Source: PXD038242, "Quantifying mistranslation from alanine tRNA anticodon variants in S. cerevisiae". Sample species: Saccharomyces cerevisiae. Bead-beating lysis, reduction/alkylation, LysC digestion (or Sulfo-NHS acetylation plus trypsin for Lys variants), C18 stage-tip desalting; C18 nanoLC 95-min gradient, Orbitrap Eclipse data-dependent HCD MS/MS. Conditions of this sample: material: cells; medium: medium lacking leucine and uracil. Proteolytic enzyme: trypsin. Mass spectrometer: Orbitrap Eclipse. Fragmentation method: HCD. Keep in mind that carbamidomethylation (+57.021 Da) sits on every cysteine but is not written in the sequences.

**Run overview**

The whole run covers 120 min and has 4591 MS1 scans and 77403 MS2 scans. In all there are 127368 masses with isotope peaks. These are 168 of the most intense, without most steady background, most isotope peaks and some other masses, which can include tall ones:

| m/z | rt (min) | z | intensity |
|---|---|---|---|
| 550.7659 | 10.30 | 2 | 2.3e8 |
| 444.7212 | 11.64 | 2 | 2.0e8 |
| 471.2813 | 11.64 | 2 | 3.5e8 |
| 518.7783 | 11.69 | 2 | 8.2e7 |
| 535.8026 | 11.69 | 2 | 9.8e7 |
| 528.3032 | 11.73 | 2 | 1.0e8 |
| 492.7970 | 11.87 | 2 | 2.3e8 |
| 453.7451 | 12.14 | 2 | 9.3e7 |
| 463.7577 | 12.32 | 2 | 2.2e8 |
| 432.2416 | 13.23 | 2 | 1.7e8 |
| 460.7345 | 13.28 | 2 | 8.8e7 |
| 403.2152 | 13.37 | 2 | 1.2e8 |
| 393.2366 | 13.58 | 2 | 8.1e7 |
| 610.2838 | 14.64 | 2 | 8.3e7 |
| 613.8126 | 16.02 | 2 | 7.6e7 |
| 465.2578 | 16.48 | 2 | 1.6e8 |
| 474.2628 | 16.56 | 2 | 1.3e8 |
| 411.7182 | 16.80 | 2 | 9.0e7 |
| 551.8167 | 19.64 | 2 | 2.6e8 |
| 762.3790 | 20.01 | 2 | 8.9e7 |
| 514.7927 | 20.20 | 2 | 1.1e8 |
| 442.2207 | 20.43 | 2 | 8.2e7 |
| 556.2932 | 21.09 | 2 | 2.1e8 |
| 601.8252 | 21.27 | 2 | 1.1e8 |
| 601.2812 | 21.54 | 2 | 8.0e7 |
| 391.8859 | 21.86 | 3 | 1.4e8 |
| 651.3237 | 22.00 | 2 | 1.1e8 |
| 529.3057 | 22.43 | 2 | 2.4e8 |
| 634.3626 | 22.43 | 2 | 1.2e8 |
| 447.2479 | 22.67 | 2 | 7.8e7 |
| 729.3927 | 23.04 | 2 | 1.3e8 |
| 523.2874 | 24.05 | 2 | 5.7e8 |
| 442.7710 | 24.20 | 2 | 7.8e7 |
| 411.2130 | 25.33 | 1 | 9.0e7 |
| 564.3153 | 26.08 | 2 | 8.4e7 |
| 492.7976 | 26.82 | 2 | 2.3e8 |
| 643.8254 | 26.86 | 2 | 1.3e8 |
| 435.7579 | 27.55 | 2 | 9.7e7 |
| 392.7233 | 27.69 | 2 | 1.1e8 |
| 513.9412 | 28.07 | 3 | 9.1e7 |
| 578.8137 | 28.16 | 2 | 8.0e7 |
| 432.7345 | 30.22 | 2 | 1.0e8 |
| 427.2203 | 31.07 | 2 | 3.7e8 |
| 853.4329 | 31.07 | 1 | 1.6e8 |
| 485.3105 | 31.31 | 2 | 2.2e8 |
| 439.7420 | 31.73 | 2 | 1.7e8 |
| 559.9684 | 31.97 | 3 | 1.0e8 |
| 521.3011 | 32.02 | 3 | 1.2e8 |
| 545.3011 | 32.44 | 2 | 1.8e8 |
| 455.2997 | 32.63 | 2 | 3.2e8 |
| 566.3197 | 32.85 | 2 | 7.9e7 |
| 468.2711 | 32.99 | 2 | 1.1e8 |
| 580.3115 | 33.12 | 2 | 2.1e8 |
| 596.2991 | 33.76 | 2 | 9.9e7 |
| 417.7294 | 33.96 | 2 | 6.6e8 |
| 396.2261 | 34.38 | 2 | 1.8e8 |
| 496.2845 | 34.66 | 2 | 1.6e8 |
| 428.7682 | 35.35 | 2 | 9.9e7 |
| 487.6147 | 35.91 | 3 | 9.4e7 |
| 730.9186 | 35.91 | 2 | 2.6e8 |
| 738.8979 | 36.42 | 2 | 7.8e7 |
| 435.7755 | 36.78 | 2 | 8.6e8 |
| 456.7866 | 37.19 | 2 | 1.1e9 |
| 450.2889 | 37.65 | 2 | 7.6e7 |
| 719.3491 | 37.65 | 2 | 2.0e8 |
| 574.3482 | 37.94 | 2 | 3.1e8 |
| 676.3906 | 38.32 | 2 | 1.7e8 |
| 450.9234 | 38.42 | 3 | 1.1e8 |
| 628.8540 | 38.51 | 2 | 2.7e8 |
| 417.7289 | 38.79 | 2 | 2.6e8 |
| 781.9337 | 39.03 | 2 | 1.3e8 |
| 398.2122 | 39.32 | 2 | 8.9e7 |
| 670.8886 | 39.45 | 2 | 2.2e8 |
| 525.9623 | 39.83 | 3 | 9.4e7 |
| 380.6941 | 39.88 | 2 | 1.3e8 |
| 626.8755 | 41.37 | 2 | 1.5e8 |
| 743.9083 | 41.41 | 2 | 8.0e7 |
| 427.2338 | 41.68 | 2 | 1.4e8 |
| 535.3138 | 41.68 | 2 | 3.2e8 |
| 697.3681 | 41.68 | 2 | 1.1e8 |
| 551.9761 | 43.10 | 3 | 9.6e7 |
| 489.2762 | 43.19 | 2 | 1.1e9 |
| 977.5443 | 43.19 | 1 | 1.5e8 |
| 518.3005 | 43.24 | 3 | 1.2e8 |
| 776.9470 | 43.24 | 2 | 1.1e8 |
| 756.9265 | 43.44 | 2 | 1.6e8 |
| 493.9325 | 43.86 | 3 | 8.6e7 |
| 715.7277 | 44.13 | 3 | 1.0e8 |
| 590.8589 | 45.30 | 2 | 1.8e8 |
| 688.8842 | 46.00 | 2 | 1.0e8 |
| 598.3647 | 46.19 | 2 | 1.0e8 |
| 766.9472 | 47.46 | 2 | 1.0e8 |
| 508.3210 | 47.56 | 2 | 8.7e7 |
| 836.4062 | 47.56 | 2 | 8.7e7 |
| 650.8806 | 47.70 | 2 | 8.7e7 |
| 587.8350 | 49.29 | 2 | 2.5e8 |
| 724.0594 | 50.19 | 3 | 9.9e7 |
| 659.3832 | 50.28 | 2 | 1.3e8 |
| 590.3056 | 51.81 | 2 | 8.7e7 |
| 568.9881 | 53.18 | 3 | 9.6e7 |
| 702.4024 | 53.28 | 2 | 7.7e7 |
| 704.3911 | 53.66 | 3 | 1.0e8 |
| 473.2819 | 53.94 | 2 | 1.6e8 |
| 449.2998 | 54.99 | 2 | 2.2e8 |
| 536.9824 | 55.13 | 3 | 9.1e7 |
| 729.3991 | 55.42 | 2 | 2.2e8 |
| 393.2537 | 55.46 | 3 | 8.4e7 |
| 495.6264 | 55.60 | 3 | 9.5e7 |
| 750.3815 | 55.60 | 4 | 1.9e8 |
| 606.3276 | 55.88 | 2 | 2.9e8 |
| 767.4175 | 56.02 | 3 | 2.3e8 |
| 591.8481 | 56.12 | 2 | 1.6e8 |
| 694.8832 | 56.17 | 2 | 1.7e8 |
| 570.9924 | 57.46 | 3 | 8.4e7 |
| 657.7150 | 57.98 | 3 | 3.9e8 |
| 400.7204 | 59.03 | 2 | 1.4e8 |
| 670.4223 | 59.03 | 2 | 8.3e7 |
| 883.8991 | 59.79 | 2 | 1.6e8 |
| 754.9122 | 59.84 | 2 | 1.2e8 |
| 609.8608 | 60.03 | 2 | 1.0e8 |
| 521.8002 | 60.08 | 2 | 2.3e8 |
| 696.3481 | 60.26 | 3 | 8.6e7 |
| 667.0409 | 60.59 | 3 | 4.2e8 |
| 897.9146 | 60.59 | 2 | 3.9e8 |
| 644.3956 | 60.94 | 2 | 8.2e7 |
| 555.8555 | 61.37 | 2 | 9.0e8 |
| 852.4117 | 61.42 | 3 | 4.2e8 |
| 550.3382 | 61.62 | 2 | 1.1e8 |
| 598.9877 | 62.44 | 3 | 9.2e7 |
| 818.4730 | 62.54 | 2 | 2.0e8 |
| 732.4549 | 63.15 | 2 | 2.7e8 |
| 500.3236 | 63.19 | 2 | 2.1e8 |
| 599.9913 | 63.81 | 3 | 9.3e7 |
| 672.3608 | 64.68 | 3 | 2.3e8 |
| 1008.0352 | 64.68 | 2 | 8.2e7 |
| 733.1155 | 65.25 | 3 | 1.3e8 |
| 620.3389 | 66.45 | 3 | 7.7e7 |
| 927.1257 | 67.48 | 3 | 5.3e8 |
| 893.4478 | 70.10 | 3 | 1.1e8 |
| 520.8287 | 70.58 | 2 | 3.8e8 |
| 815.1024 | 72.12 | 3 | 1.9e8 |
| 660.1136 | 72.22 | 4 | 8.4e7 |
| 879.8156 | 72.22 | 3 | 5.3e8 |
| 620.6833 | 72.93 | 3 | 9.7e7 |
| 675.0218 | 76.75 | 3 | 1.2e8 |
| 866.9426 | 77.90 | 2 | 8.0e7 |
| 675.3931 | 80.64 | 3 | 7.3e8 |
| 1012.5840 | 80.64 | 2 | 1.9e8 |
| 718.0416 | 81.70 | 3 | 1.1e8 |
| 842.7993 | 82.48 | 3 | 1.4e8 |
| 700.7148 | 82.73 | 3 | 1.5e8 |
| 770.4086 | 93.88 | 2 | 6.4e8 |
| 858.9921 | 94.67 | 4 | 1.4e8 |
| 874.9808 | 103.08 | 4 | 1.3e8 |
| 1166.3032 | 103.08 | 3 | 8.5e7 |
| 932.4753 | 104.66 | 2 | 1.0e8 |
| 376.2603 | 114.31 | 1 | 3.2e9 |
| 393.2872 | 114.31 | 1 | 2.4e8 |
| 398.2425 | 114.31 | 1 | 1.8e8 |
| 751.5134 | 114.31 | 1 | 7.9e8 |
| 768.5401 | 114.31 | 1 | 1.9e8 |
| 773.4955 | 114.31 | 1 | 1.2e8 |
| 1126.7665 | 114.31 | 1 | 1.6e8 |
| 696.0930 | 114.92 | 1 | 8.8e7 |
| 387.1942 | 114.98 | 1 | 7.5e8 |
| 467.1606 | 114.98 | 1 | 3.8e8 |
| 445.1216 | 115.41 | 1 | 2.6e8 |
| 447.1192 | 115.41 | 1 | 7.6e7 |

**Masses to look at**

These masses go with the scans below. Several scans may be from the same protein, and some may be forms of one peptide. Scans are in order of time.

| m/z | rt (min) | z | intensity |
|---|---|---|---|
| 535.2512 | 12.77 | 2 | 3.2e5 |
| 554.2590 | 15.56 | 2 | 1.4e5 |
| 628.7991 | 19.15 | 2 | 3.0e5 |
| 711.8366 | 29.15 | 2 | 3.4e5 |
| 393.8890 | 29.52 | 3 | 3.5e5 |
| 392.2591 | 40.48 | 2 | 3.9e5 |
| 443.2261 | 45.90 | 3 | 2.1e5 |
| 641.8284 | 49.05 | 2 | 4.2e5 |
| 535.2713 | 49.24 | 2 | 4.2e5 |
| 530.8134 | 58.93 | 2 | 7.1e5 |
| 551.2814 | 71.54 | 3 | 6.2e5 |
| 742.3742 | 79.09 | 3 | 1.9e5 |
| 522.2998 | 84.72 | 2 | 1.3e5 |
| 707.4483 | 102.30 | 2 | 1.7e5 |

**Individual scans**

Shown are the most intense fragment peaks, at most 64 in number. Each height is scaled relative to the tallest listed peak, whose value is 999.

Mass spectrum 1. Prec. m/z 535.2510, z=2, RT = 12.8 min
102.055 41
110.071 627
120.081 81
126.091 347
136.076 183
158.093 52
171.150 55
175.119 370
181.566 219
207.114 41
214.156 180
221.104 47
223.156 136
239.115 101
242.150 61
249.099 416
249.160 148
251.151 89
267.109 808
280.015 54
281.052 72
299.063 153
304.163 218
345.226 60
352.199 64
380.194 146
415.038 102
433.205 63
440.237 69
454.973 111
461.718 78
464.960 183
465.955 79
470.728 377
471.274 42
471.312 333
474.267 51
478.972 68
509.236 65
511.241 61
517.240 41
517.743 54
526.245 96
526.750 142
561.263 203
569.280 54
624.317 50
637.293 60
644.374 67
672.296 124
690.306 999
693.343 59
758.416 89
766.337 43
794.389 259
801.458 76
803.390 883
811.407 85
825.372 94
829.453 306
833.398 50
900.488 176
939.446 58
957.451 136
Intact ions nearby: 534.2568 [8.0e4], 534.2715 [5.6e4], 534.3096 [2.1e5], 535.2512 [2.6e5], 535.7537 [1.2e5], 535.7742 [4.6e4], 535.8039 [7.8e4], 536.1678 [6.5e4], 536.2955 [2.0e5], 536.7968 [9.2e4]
Assigned peaks: 175.119 [y1 +R], 304.163 [y2 +E], 433.205 [y3 +E], 561.263 [y4 +Q], 690.306 [y5 +E], 803.390 [y6 +I], 470.728 [y7++ +H], 267.109 [b2 +(+42.01)-SH], 380.194 [b3 +I], 509.236 [b4 +E], 637.293 [b5 +Q], 766.337 [b6 +E], 158.093 [y1-NH3], 672.296 [y5-H2O], 249.099 [b2-H2O], 102.055 [a1], 239.115 [a2], 352.199 [a3], 526.245 [precursor-H2O++], 223.156 [int. HI-CO], 251.151 [int. HI], 110.071 [immonium H]
Suggested sequence: (+42.01)-SHIEQEER
Conf.: 0.99
Source protein: DNA repair protein RAD5 (RAD5, P32849)

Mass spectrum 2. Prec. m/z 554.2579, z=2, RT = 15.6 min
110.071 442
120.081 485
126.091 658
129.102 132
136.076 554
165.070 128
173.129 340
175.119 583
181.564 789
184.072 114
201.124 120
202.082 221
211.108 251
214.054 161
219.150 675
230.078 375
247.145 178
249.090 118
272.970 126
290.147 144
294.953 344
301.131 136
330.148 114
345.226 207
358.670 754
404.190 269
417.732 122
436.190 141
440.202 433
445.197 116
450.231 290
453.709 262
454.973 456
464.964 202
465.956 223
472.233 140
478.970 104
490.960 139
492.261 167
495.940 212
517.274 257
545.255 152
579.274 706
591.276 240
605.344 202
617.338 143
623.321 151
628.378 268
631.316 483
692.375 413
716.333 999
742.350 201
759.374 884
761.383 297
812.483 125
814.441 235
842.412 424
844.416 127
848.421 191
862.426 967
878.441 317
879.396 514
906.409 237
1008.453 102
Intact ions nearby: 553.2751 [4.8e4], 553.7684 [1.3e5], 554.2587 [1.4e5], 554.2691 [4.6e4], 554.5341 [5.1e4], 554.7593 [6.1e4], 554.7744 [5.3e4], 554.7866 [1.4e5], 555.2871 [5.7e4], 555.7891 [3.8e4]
Assigned peaks: 175.119 [y1 +R], 345.226 [y2 +K(+42.01)], 492.261 [y3 +M(+15.99)], 605.344 [y4 +L], 692.375 [y5 +S], 878.441 [y7 +GE], 230.078 [b2 +ND], 628.378 [y5-CH4SO], 814.441 [y7-CH4SO], 202.082 [a2], 545.255 [precursor-H2O++], 126.091 [immonium K(ac)-NH3]
Suggested sequence: NDGESLM(+15.99)K(+42.01)R
Conf.: 0.80
Lower-ranked matches: anything else (confidence 0.20)
Source protein: DNA repair protein RAD5 (RAD5, P32849), if the peptide is right
Likely also present: VTM(+15.99)QNLNDR (2+), giving 201.124 [b2], 290.147 [y2], 404.190 [y3], 517.274 [y4], 631.316 [y5], 759.374 [y6], 906.409 [y7]

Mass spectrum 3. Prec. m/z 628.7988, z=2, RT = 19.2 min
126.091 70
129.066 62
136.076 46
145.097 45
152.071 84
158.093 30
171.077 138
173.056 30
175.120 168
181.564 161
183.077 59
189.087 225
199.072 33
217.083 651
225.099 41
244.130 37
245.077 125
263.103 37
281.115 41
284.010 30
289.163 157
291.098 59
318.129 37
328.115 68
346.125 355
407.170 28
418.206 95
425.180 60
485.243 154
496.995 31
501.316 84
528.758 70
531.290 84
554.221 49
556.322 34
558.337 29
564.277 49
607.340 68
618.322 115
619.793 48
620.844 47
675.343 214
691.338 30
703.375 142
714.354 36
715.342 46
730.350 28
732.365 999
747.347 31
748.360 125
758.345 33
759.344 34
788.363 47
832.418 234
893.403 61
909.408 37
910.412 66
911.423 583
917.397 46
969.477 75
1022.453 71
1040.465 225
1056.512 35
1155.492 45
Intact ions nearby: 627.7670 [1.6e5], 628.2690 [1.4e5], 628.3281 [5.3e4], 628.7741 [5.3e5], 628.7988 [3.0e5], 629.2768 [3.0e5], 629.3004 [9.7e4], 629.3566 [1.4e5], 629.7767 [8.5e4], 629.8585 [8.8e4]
Assigned peaks: 175.120 [y1 +R], 501.316 [y5], 703.375 [y7 +SD], 832.418 [y8 +E], 969.477 [y9 +H], 485.243 [y9++], 1056.512 [y10 +S], 528.758 [y10++], 564.277 [y11++ +A], 425.180 [b4], 554.221 [b5 +E], 158.093 [y1-NH3], 183.077 [b2-H2O], 407.170 [b4-H2O], 619.793 [precursor-H2O++]
Suggested sequence: (+42.01)-SASHESDLAAAR
Conf.: 0.80
Lower-ranked matches: anything else (confidence 0.20)
Source protein: VPS10 homolog 1 (VTH1, P40438) (or a close relative), if the peptide is right

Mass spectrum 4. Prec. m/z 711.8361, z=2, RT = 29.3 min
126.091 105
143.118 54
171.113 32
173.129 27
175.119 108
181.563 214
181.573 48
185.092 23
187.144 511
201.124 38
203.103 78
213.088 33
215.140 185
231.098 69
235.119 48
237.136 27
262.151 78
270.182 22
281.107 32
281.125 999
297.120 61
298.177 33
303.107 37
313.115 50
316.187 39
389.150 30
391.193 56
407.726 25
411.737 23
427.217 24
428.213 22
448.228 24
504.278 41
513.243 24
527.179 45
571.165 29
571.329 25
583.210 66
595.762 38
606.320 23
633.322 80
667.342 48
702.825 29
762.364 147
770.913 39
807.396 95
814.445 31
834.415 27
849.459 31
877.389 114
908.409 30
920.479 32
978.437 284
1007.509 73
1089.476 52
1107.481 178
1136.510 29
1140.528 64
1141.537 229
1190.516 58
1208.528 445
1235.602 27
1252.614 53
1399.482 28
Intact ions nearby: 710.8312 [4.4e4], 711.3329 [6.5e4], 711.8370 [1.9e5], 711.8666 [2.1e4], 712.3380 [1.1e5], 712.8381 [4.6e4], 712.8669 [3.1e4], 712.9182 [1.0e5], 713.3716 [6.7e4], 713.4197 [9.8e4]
Assigned peaks: 175.119 [y1 +R], 262.151 [y2 +S], 391.193 [y3 +E], 504.278 [y4 +L], 633.322 [y5 +E], 762.364 [y6 +E], 877.389 [y7 +D], 978.437 [y8 +T], 1107.481 [y9 +E], 1208.528 [y10 +T], 215.140 [b2 +TL], 316.187 [b3 +T], 1089.476 [y9-H2O], 1190.516 [y10-H2O], 595.762 [y10-H2O++], 298.177 [b3-H2O], 427.217 [b4-H2O], 187.144 [a2], 702.825 [precursor-H2O++], 203.103 [int. TE-CO], 213.088 [int. TE-H2O], 231.098 [int. TE]
Suggested sequence: TLTETDEELESR
Conf.: 0.99
Source protein: DNA repair protein RAD5 (RAD5, P32849)

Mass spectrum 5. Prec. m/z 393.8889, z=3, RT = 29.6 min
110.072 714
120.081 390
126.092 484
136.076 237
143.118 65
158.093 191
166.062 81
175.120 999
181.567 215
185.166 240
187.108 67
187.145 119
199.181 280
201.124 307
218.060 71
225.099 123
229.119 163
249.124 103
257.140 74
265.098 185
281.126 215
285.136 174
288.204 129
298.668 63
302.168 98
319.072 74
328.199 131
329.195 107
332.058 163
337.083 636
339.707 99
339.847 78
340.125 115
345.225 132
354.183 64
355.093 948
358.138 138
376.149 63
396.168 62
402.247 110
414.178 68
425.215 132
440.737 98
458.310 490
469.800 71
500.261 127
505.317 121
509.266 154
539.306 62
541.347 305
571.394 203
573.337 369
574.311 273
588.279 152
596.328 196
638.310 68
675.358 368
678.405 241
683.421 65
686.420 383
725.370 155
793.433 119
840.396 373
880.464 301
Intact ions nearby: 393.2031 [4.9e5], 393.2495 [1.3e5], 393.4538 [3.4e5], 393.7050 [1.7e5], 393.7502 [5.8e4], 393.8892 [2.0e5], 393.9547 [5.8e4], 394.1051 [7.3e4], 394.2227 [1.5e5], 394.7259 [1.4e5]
Assigned peaks: 175.120 [y1 +R], 288.204 [y2 +I], 402.247 [y3 +N], 539.306 [y4 +H], 596.328 [y5 +G], 298.668 [y5++], 725.370 [y6 +E], 840.396 [y7 +D], 158.093 [y1-NH3], 354.183 [y6-H2O++], 199.181 [a2], 110.072 [immonium H]
Suggested sequence: IIIDEGHNIR
Conf.: 0.99
Source protein: DNA repair protein RAD5 (RAD5, P32849)

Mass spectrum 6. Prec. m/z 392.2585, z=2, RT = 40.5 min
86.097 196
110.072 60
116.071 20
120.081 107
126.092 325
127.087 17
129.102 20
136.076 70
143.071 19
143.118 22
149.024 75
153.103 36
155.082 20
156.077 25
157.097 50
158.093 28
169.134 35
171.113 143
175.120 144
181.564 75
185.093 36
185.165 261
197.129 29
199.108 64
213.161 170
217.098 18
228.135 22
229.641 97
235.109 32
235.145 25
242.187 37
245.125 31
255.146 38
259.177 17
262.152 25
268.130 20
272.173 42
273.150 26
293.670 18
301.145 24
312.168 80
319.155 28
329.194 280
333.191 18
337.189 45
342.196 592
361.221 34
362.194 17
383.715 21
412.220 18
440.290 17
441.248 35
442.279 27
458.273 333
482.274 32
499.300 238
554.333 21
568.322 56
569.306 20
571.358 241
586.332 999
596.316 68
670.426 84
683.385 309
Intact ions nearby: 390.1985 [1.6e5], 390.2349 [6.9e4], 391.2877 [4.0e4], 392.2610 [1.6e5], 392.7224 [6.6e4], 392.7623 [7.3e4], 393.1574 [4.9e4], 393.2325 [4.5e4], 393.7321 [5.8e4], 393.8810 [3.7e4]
Assigned peaks: 175.120 [y1 +R], 262.152 [y2 +S], 361.221 [y3 +V], 458.273 [y4 +P], 229.641 [y4++], 571.358 [y5 +L], 670.426 [y6 +V], 213.161 [b2 +IV], 158.093 [y1-NH3], 245.125 [y2-NH3], 441.248 [y4-NH3], 554.333 [y5-NH3], 185.165 [a2], 86.097 [immonium L/I]
Suggested sequence: IVLPVSR
Conf.: 0.99
Source protein: VPS10 homolog 1 (VTH1, P40438) (or a close relative)

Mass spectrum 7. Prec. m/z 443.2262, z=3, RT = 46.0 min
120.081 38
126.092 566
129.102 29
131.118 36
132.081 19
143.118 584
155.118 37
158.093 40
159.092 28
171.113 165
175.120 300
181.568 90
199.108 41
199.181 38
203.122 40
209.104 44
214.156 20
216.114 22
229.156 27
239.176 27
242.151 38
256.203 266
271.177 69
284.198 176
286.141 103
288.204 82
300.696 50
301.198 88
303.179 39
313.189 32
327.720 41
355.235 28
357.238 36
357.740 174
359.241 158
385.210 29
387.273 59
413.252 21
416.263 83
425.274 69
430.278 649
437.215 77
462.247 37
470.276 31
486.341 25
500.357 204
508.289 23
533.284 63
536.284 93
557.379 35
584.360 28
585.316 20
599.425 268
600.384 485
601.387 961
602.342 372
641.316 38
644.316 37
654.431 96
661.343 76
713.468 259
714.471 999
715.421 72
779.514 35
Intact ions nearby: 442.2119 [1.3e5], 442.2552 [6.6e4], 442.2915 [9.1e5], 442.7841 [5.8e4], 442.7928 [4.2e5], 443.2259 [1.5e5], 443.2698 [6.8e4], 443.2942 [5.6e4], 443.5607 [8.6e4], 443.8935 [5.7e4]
Assigned peaks: 175.120 [y1 +R], 462.247 [y3 +TW], 533.284 [y4 +A], 661.343 [y5 +Q], 209.104 [b2 +HA], 437.215 [b4 +ID], 536.284 [b5 +V], 158.093 [y1-NH3], 644.316 [y5-NH3], 508.289 [a5], 159.092 [immonium W]
Suggested sequence: HAIDVMQATWR
Conf.: 0.90
Source protein: 3',5'-cyclic-nucleotide phosphodiesterase 2 (PDE2, P06776)

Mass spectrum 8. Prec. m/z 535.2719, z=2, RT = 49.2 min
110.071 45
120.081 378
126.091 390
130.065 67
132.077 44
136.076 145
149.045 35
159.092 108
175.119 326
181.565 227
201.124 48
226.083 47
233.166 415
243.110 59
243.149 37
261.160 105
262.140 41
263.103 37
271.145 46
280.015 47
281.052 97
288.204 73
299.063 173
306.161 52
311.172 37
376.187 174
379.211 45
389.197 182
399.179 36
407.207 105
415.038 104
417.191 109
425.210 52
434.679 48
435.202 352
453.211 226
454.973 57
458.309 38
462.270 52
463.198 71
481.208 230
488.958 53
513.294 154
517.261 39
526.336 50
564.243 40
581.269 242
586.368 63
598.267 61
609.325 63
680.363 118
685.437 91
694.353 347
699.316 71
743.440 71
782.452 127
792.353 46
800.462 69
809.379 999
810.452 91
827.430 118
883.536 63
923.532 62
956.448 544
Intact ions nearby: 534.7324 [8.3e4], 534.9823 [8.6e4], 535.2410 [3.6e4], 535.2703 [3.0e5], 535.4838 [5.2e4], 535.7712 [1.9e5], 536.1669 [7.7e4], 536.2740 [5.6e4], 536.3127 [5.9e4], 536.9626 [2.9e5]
Assigned peaks: 175.119 [y1 +R], 453.211 [y3 +YD], 581.269 [y4 +Q], 694.353 [y5 +I], 809.379 [y6 +D], 956.448 [y7 +F], 261.160 [b2 +IF], 376.187 [b3 +D], 435.202 [y3-H2O], 564.243 [y4-NH3], 792.353 [y6-NH3], 243.149 [b2-H2O], 233.166 [a2], 263.103 [int. FD], 120.081 [immonium F], 136.076 [immonium Y]
Suggested sequence: IFDIQYDR
Conf.: 0.99
Source protein: DNA repair protein RAD5 (RAD5, P32849)

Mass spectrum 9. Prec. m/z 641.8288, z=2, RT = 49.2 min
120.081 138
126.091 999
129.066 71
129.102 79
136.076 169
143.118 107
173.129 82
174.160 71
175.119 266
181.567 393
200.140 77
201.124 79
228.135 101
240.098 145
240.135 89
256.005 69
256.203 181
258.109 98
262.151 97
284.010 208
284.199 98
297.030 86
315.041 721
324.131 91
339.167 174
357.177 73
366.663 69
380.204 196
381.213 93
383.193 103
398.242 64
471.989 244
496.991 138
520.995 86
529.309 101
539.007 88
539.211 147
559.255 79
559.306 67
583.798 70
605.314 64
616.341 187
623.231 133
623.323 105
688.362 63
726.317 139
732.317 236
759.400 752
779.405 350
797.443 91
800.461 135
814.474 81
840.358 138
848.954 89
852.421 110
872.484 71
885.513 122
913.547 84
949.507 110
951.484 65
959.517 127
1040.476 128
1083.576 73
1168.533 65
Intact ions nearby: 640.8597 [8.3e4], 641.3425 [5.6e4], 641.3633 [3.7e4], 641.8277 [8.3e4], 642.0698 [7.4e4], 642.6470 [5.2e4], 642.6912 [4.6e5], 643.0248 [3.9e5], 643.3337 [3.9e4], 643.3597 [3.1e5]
Assigned peaks: 175.119 [y1 +R], 262.151 [y2 +S], 529.309 [y5 +PLG], 616.341 [y6 +S], 779.405 [y7 +Y], 949.507 [y8 +K(+42.01)], 120.081 [immonium F], 126.091 [immonium K(ac)-NH3], 136.076 [immonium Y], 143.118 [immonium K(ac)]
Suggested sequence: ADFK(+42.01)YSPLGSR
Conf.: 0.90
Source protein: VPS10 homolog 1 (VTH1, P40438) (or a close relative)

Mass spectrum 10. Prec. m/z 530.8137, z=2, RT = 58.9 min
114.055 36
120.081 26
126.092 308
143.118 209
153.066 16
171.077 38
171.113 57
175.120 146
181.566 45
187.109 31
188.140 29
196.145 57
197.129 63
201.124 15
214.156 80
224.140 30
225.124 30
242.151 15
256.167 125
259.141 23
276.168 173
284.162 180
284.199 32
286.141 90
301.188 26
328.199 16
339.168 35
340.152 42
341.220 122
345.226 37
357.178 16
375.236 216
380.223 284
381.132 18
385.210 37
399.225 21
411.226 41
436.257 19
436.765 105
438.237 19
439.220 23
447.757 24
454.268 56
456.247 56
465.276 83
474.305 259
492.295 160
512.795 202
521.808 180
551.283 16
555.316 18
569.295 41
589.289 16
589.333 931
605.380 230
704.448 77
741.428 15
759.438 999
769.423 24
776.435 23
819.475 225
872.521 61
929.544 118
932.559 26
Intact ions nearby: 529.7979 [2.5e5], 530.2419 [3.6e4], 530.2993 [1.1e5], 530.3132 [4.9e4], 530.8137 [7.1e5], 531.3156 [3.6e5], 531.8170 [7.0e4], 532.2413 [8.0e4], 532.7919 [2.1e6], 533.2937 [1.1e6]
Assigned peaks: 175.120 [y1 +R], 345.226 [y2 +K(+42.01)], 492.295 [y3 +F], 605.380 [y4 +L], 704.448 [y5 +V], 819.475 [y6 +D], 932.559 [y7 +L], 242.151 [b2 +QL], 357.178 [b3 +D], 456.247 [b4 +V], 328.199 [y2-NH3], 224.140 [b2-H2O], 225.124 [b2-NH3], 339.168 [b3-H2O], 340.152 [b3-NH3], 438.237 [b4-H2O], 439.220 [b4-NH3], 214.156 [a2], 521.808 [precursor-H2O++], 120.081 [immonium F], 126.092 [immonium K(ac)-NH3], 143.118 [immonium K(ac)]
Suggested sequence: QLDVLFK(+42.01)R
Conf.: 0.99
Source protein: 3',5'-cyclic-nucleotide phosphodiesterase 2 (PDE2, P06776)

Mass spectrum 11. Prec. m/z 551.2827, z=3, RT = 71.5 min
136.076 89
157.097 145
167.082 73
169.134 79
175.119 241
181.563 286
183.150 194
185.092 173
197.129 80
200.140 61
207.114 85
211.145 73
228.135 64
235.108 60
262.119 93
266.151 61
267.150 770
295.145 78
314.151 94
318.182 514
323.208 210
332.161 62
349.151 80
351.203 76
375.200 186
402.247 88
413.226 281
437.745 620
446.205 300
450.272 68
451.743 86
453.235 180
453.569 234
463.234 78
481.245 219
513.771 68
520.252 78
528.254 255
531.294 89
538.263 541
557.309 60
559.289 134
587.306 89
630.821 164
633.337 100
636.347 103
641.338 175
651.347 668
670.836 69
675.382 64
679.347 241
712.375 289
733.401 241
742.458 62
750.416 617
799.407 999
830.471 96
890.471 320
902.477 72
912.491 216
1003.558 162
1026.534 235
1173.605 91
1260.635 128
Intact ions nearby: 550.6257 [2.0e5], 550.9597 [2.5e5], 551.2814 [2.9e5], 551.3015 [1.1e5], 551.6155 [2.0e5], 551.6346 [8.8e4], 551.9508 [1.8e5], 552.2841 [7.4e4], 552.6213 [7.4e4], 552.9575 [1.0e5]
Assigned peaks: 175.119 [y1 +R], 413.226 [y3 +HT], 528.254 [y4 +D], 641.338 [y5 +I], 712.375 [y6 +A], 799.407 [y7 +S], 912.491 [y8 +I], 1026.534 [y9 +N], 513.771 [y9++], 1173.605 [y10 +F], 587.306 [y10++], 1260.635 [y11 +S], 630.821 [y11++], 679.347 [y12++ +P], 453.235 [y12+++], 295.145 [b2 +FF], 670.836 [y12-NH3++], 267.150 [a2], 314.151 [int. FPS-H2O], 332.161 [int. FPS], 349.151 [int. SFN], 446.205 [int. PSFN], 559.289 [int. PSFNI], 453.569 [y12+++ 13C]
Suggested sequence: FFPSFNISAIDHTR
Conf.: 0.99
Source protein: 3',5'-cyclic-nucleotide phosphodiesterase 2 (PDE2, P06776)

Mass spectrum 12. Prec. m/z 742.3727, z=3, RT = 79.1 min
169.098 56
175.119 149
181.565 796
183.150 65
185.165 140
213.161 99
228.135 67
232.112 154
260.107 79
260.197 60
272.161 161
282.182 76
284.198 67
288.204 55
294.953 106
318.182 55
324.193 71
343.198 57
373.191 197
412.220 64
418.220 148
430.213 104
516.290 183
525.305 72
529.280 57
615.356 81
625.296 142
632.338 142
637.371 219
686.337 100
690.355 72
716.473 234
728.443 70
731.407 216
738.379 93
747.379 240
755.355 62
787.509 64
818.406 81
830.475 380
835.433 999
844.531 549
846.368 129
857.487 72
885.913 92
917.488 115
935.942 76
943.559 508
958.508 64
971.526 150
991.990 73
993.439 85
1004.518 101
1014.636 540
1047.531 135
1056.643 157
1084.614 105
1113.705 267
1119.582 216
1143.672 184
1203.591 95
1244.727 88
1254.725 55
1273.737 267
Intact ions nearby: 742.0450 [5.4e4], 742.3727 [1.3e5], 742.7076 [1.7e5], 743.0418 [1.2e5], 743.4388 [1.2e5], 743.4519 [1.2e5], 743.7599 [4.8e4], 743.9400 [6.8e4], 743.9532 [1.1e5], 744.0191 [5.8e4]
Assigned peaks: 175.119 [y1 +R], 625.296 [y5], 738.379 [y6 +L], 835.433 [y7 +P], 418.220 [y7++], 1119.582 [y10 +GNI], 272.161 [b2 +K(+42.01)T], 686.337 [b5 +DEK(+42.01)], 846.368 [b6 +C], 993.439 [b7 +F], 818.406 [y7-NH3], 318.182 [int. FIG]
Suggested sequence: K(+42.01)TDEK(+42.01)CFIGNIPLSEFSR
Conf.: 0.90
Source protein: VPS10 homolog 1 (VTH1, P40438) (or a close relative)

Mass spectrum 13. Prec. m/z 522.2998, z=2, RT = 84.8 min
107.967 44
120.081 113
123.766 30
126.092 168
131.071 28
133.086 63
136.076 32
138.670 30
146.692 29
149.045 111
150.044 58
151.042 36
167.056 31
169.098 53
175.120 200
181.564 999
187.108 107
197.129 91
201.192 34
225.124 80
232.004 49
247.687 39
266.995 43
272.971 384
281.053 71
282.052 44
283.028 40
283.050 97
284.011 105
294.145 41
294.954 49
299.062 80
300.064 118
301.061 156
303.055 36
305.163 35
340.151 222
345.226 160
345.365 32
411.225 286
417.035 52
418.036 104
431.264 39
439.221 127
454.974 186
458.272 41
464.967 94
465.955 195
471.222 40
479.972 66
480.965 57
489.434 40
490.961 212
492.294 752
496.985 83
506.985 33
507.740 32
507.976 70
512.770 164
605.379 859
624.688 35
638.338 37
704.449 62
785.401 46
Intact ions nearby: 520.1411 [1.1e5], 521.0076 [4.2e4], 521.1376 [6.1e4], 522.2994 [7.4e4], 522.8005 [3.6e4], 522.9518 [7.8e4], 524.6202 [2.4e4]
Against scan 10, the neutral mass is about 17.03 Da lighter. The peaks in common include that scan's y1, y2, y3, y4 and y5. Shifted by that mass: scan 10's b2 to 225.124, b3 to 340.151, b4 to 439.221.
Assigned peaks: 175.120 [y1 +R], 345.226 [y2 +K(+42.01)], 492.294 [y3 +F], 605.379 [y4 +L], 704.449 [y5 +V], 225.124 [b2 +(-17.03)-QL], 340.151 [b3 +D], 439.221 [b4 +V], 458.272 [y7-NH3++], 197.129 [a2], 411.225 [a4], 431.264 [int. LFK(+42.01)], 120.081 [immonium F], 126.092 [immonium K(ac)-NH3]
Suggested sequence: (-17.03)-QLDVLFK(+42.01)R
Conf.: 0.99
Source protein: 3',5'-cyclic-nucleotide phosphodiesterase 2 (PDE2, P06776)

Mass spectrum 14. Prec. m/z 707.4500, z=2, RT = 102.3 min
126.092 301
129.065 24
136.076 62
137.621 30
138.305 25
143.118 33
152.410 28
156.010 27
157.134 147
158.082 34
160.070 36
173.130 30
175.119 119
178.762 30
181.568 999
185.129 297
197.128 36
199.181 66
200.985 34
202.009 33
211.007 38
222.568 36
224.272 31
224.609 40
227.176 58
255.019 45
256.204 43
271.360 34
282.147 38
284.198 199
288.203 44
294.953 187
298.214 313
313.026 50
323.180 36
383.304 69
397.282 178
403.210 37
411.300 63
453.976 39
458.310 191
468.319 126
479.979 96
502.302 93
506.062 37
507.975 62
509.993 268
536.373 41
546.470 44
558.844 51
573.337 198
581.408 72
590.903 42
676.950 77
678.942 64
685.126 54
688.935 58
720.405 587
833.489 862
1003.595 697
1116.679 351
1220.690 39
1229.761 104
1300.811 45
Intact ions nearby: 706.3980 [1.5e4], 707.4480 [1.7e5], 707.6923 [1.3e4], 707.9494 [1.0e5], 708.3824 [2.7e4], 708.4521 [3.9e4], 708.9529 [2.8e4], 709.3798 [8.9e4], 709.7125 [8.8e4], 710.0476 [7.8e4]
Assigned peaks: 175.119 [y1 +R], 288.203 [y2 +L], 458.310 [y3 +K(+42.01)], 573.337 [y4 +D], 720.405 [y5 +F], 833.489 [y6 +L], 1003.595 [y7 +K(+42.01)], 502.302 [y7++], 1116.679 [y8 +L], 558.844 [y8++], 1229.761 [y9 +L], 1300.811 [y10 +A], 185.129 [b2 +LA], 298.214 [b3 +L], 411.300 [b4 +L], 581.408 [b5 +K(+42.01)], 157.134 [a2], 383.304 [a4], 199.181 [int. LL-CO], 227.176 [int. LL], 256.204 [int. LK(+42.01)-CO], 284.198 [int. LK(+42.01)], 397.282 [int. LLK(+42.01)], 468.319 [int. ALLK(+42.01)], 126.092 [immonium K(ac)-NH3], 143.118 [immonium K(ac)]
Suggested sequence: LALLK(+42.01)LFDK(+42.01)LR
Conf.: 0.90
Source protein: DNA repair protein RAD5 (RAD5, P32849)

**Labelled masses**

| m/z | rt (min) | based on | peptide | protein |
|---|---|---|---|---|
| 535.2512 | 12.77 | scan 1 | (+42.01)-SHIEQEER | RAD5 |
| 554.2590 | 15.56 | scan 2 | NDGESLM(+15.99)K(+42.01)R (uncertain) | RAD5, if the peptide is right |
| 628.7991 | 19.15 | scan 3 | (+42.01)-SASHESDLAAAR (uncertain) | VTH1 (or a close relative), if the peptide is right |
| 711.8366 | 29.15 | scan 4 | TLTETDEELESR | RAD5 |
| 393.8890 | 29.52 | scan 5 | IIIDEGHNIR | RAD5 |
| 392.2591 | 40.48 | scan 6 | IVLPVSR | VTH1 (or a close relative) |
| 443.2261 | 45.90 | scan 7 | HAIDVMQATWR | PDE2 |
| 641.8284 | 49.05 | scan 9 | ADFK(+42.01)YSPLGSR | VTH1 (or a close relative) |
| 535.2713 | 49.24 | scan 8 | IFDIQYDR | RAD5 |
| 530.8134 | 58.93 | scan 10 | QLDVLFK(+42.01)R | PDE2 |
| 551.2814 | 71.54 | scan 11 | FFPSFNISAIDHTR | PDE2 |
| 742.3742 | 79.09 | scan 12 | K(+42.01)TDEK(+42.01)CFIGNIPLSEFSR | VTH1 (or a close relative) |
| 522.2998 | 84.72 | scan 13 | (-17.03)-QLDVLFK(+42.01)R | PDE2 |
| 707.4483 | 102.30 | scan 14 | LALLK(+42.01)LFDK(+42.01)LR | RAD5 |

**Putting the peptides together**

- Scans 1, 4, 5, 8 and 14: 5 peptides of DNA repair protein RAD5 (RAD5, P32849). These scans cover residues 2-9, 230-237, 323-334, 338-348 and 678-687 of its 1169 residues. Scan 2 may belong here too.
- Scans 6, 9 and 12: 3 peptides of VPS10 homolog 1 (VTH1, P40438). These scans cover residues 309-315, 1234-1244 and 1258-1275 of its 1549 residues. Each could also come from a close relative. Scan 3 may belong here too.
- Scans 7, 10, 11 and 13: 3 peptides of 3',5'-cyclic-nucleotide phosphodiesterase 2 (PDE2, P06776). These scans cover residues 75-96 and 269-279 of its 526 residues.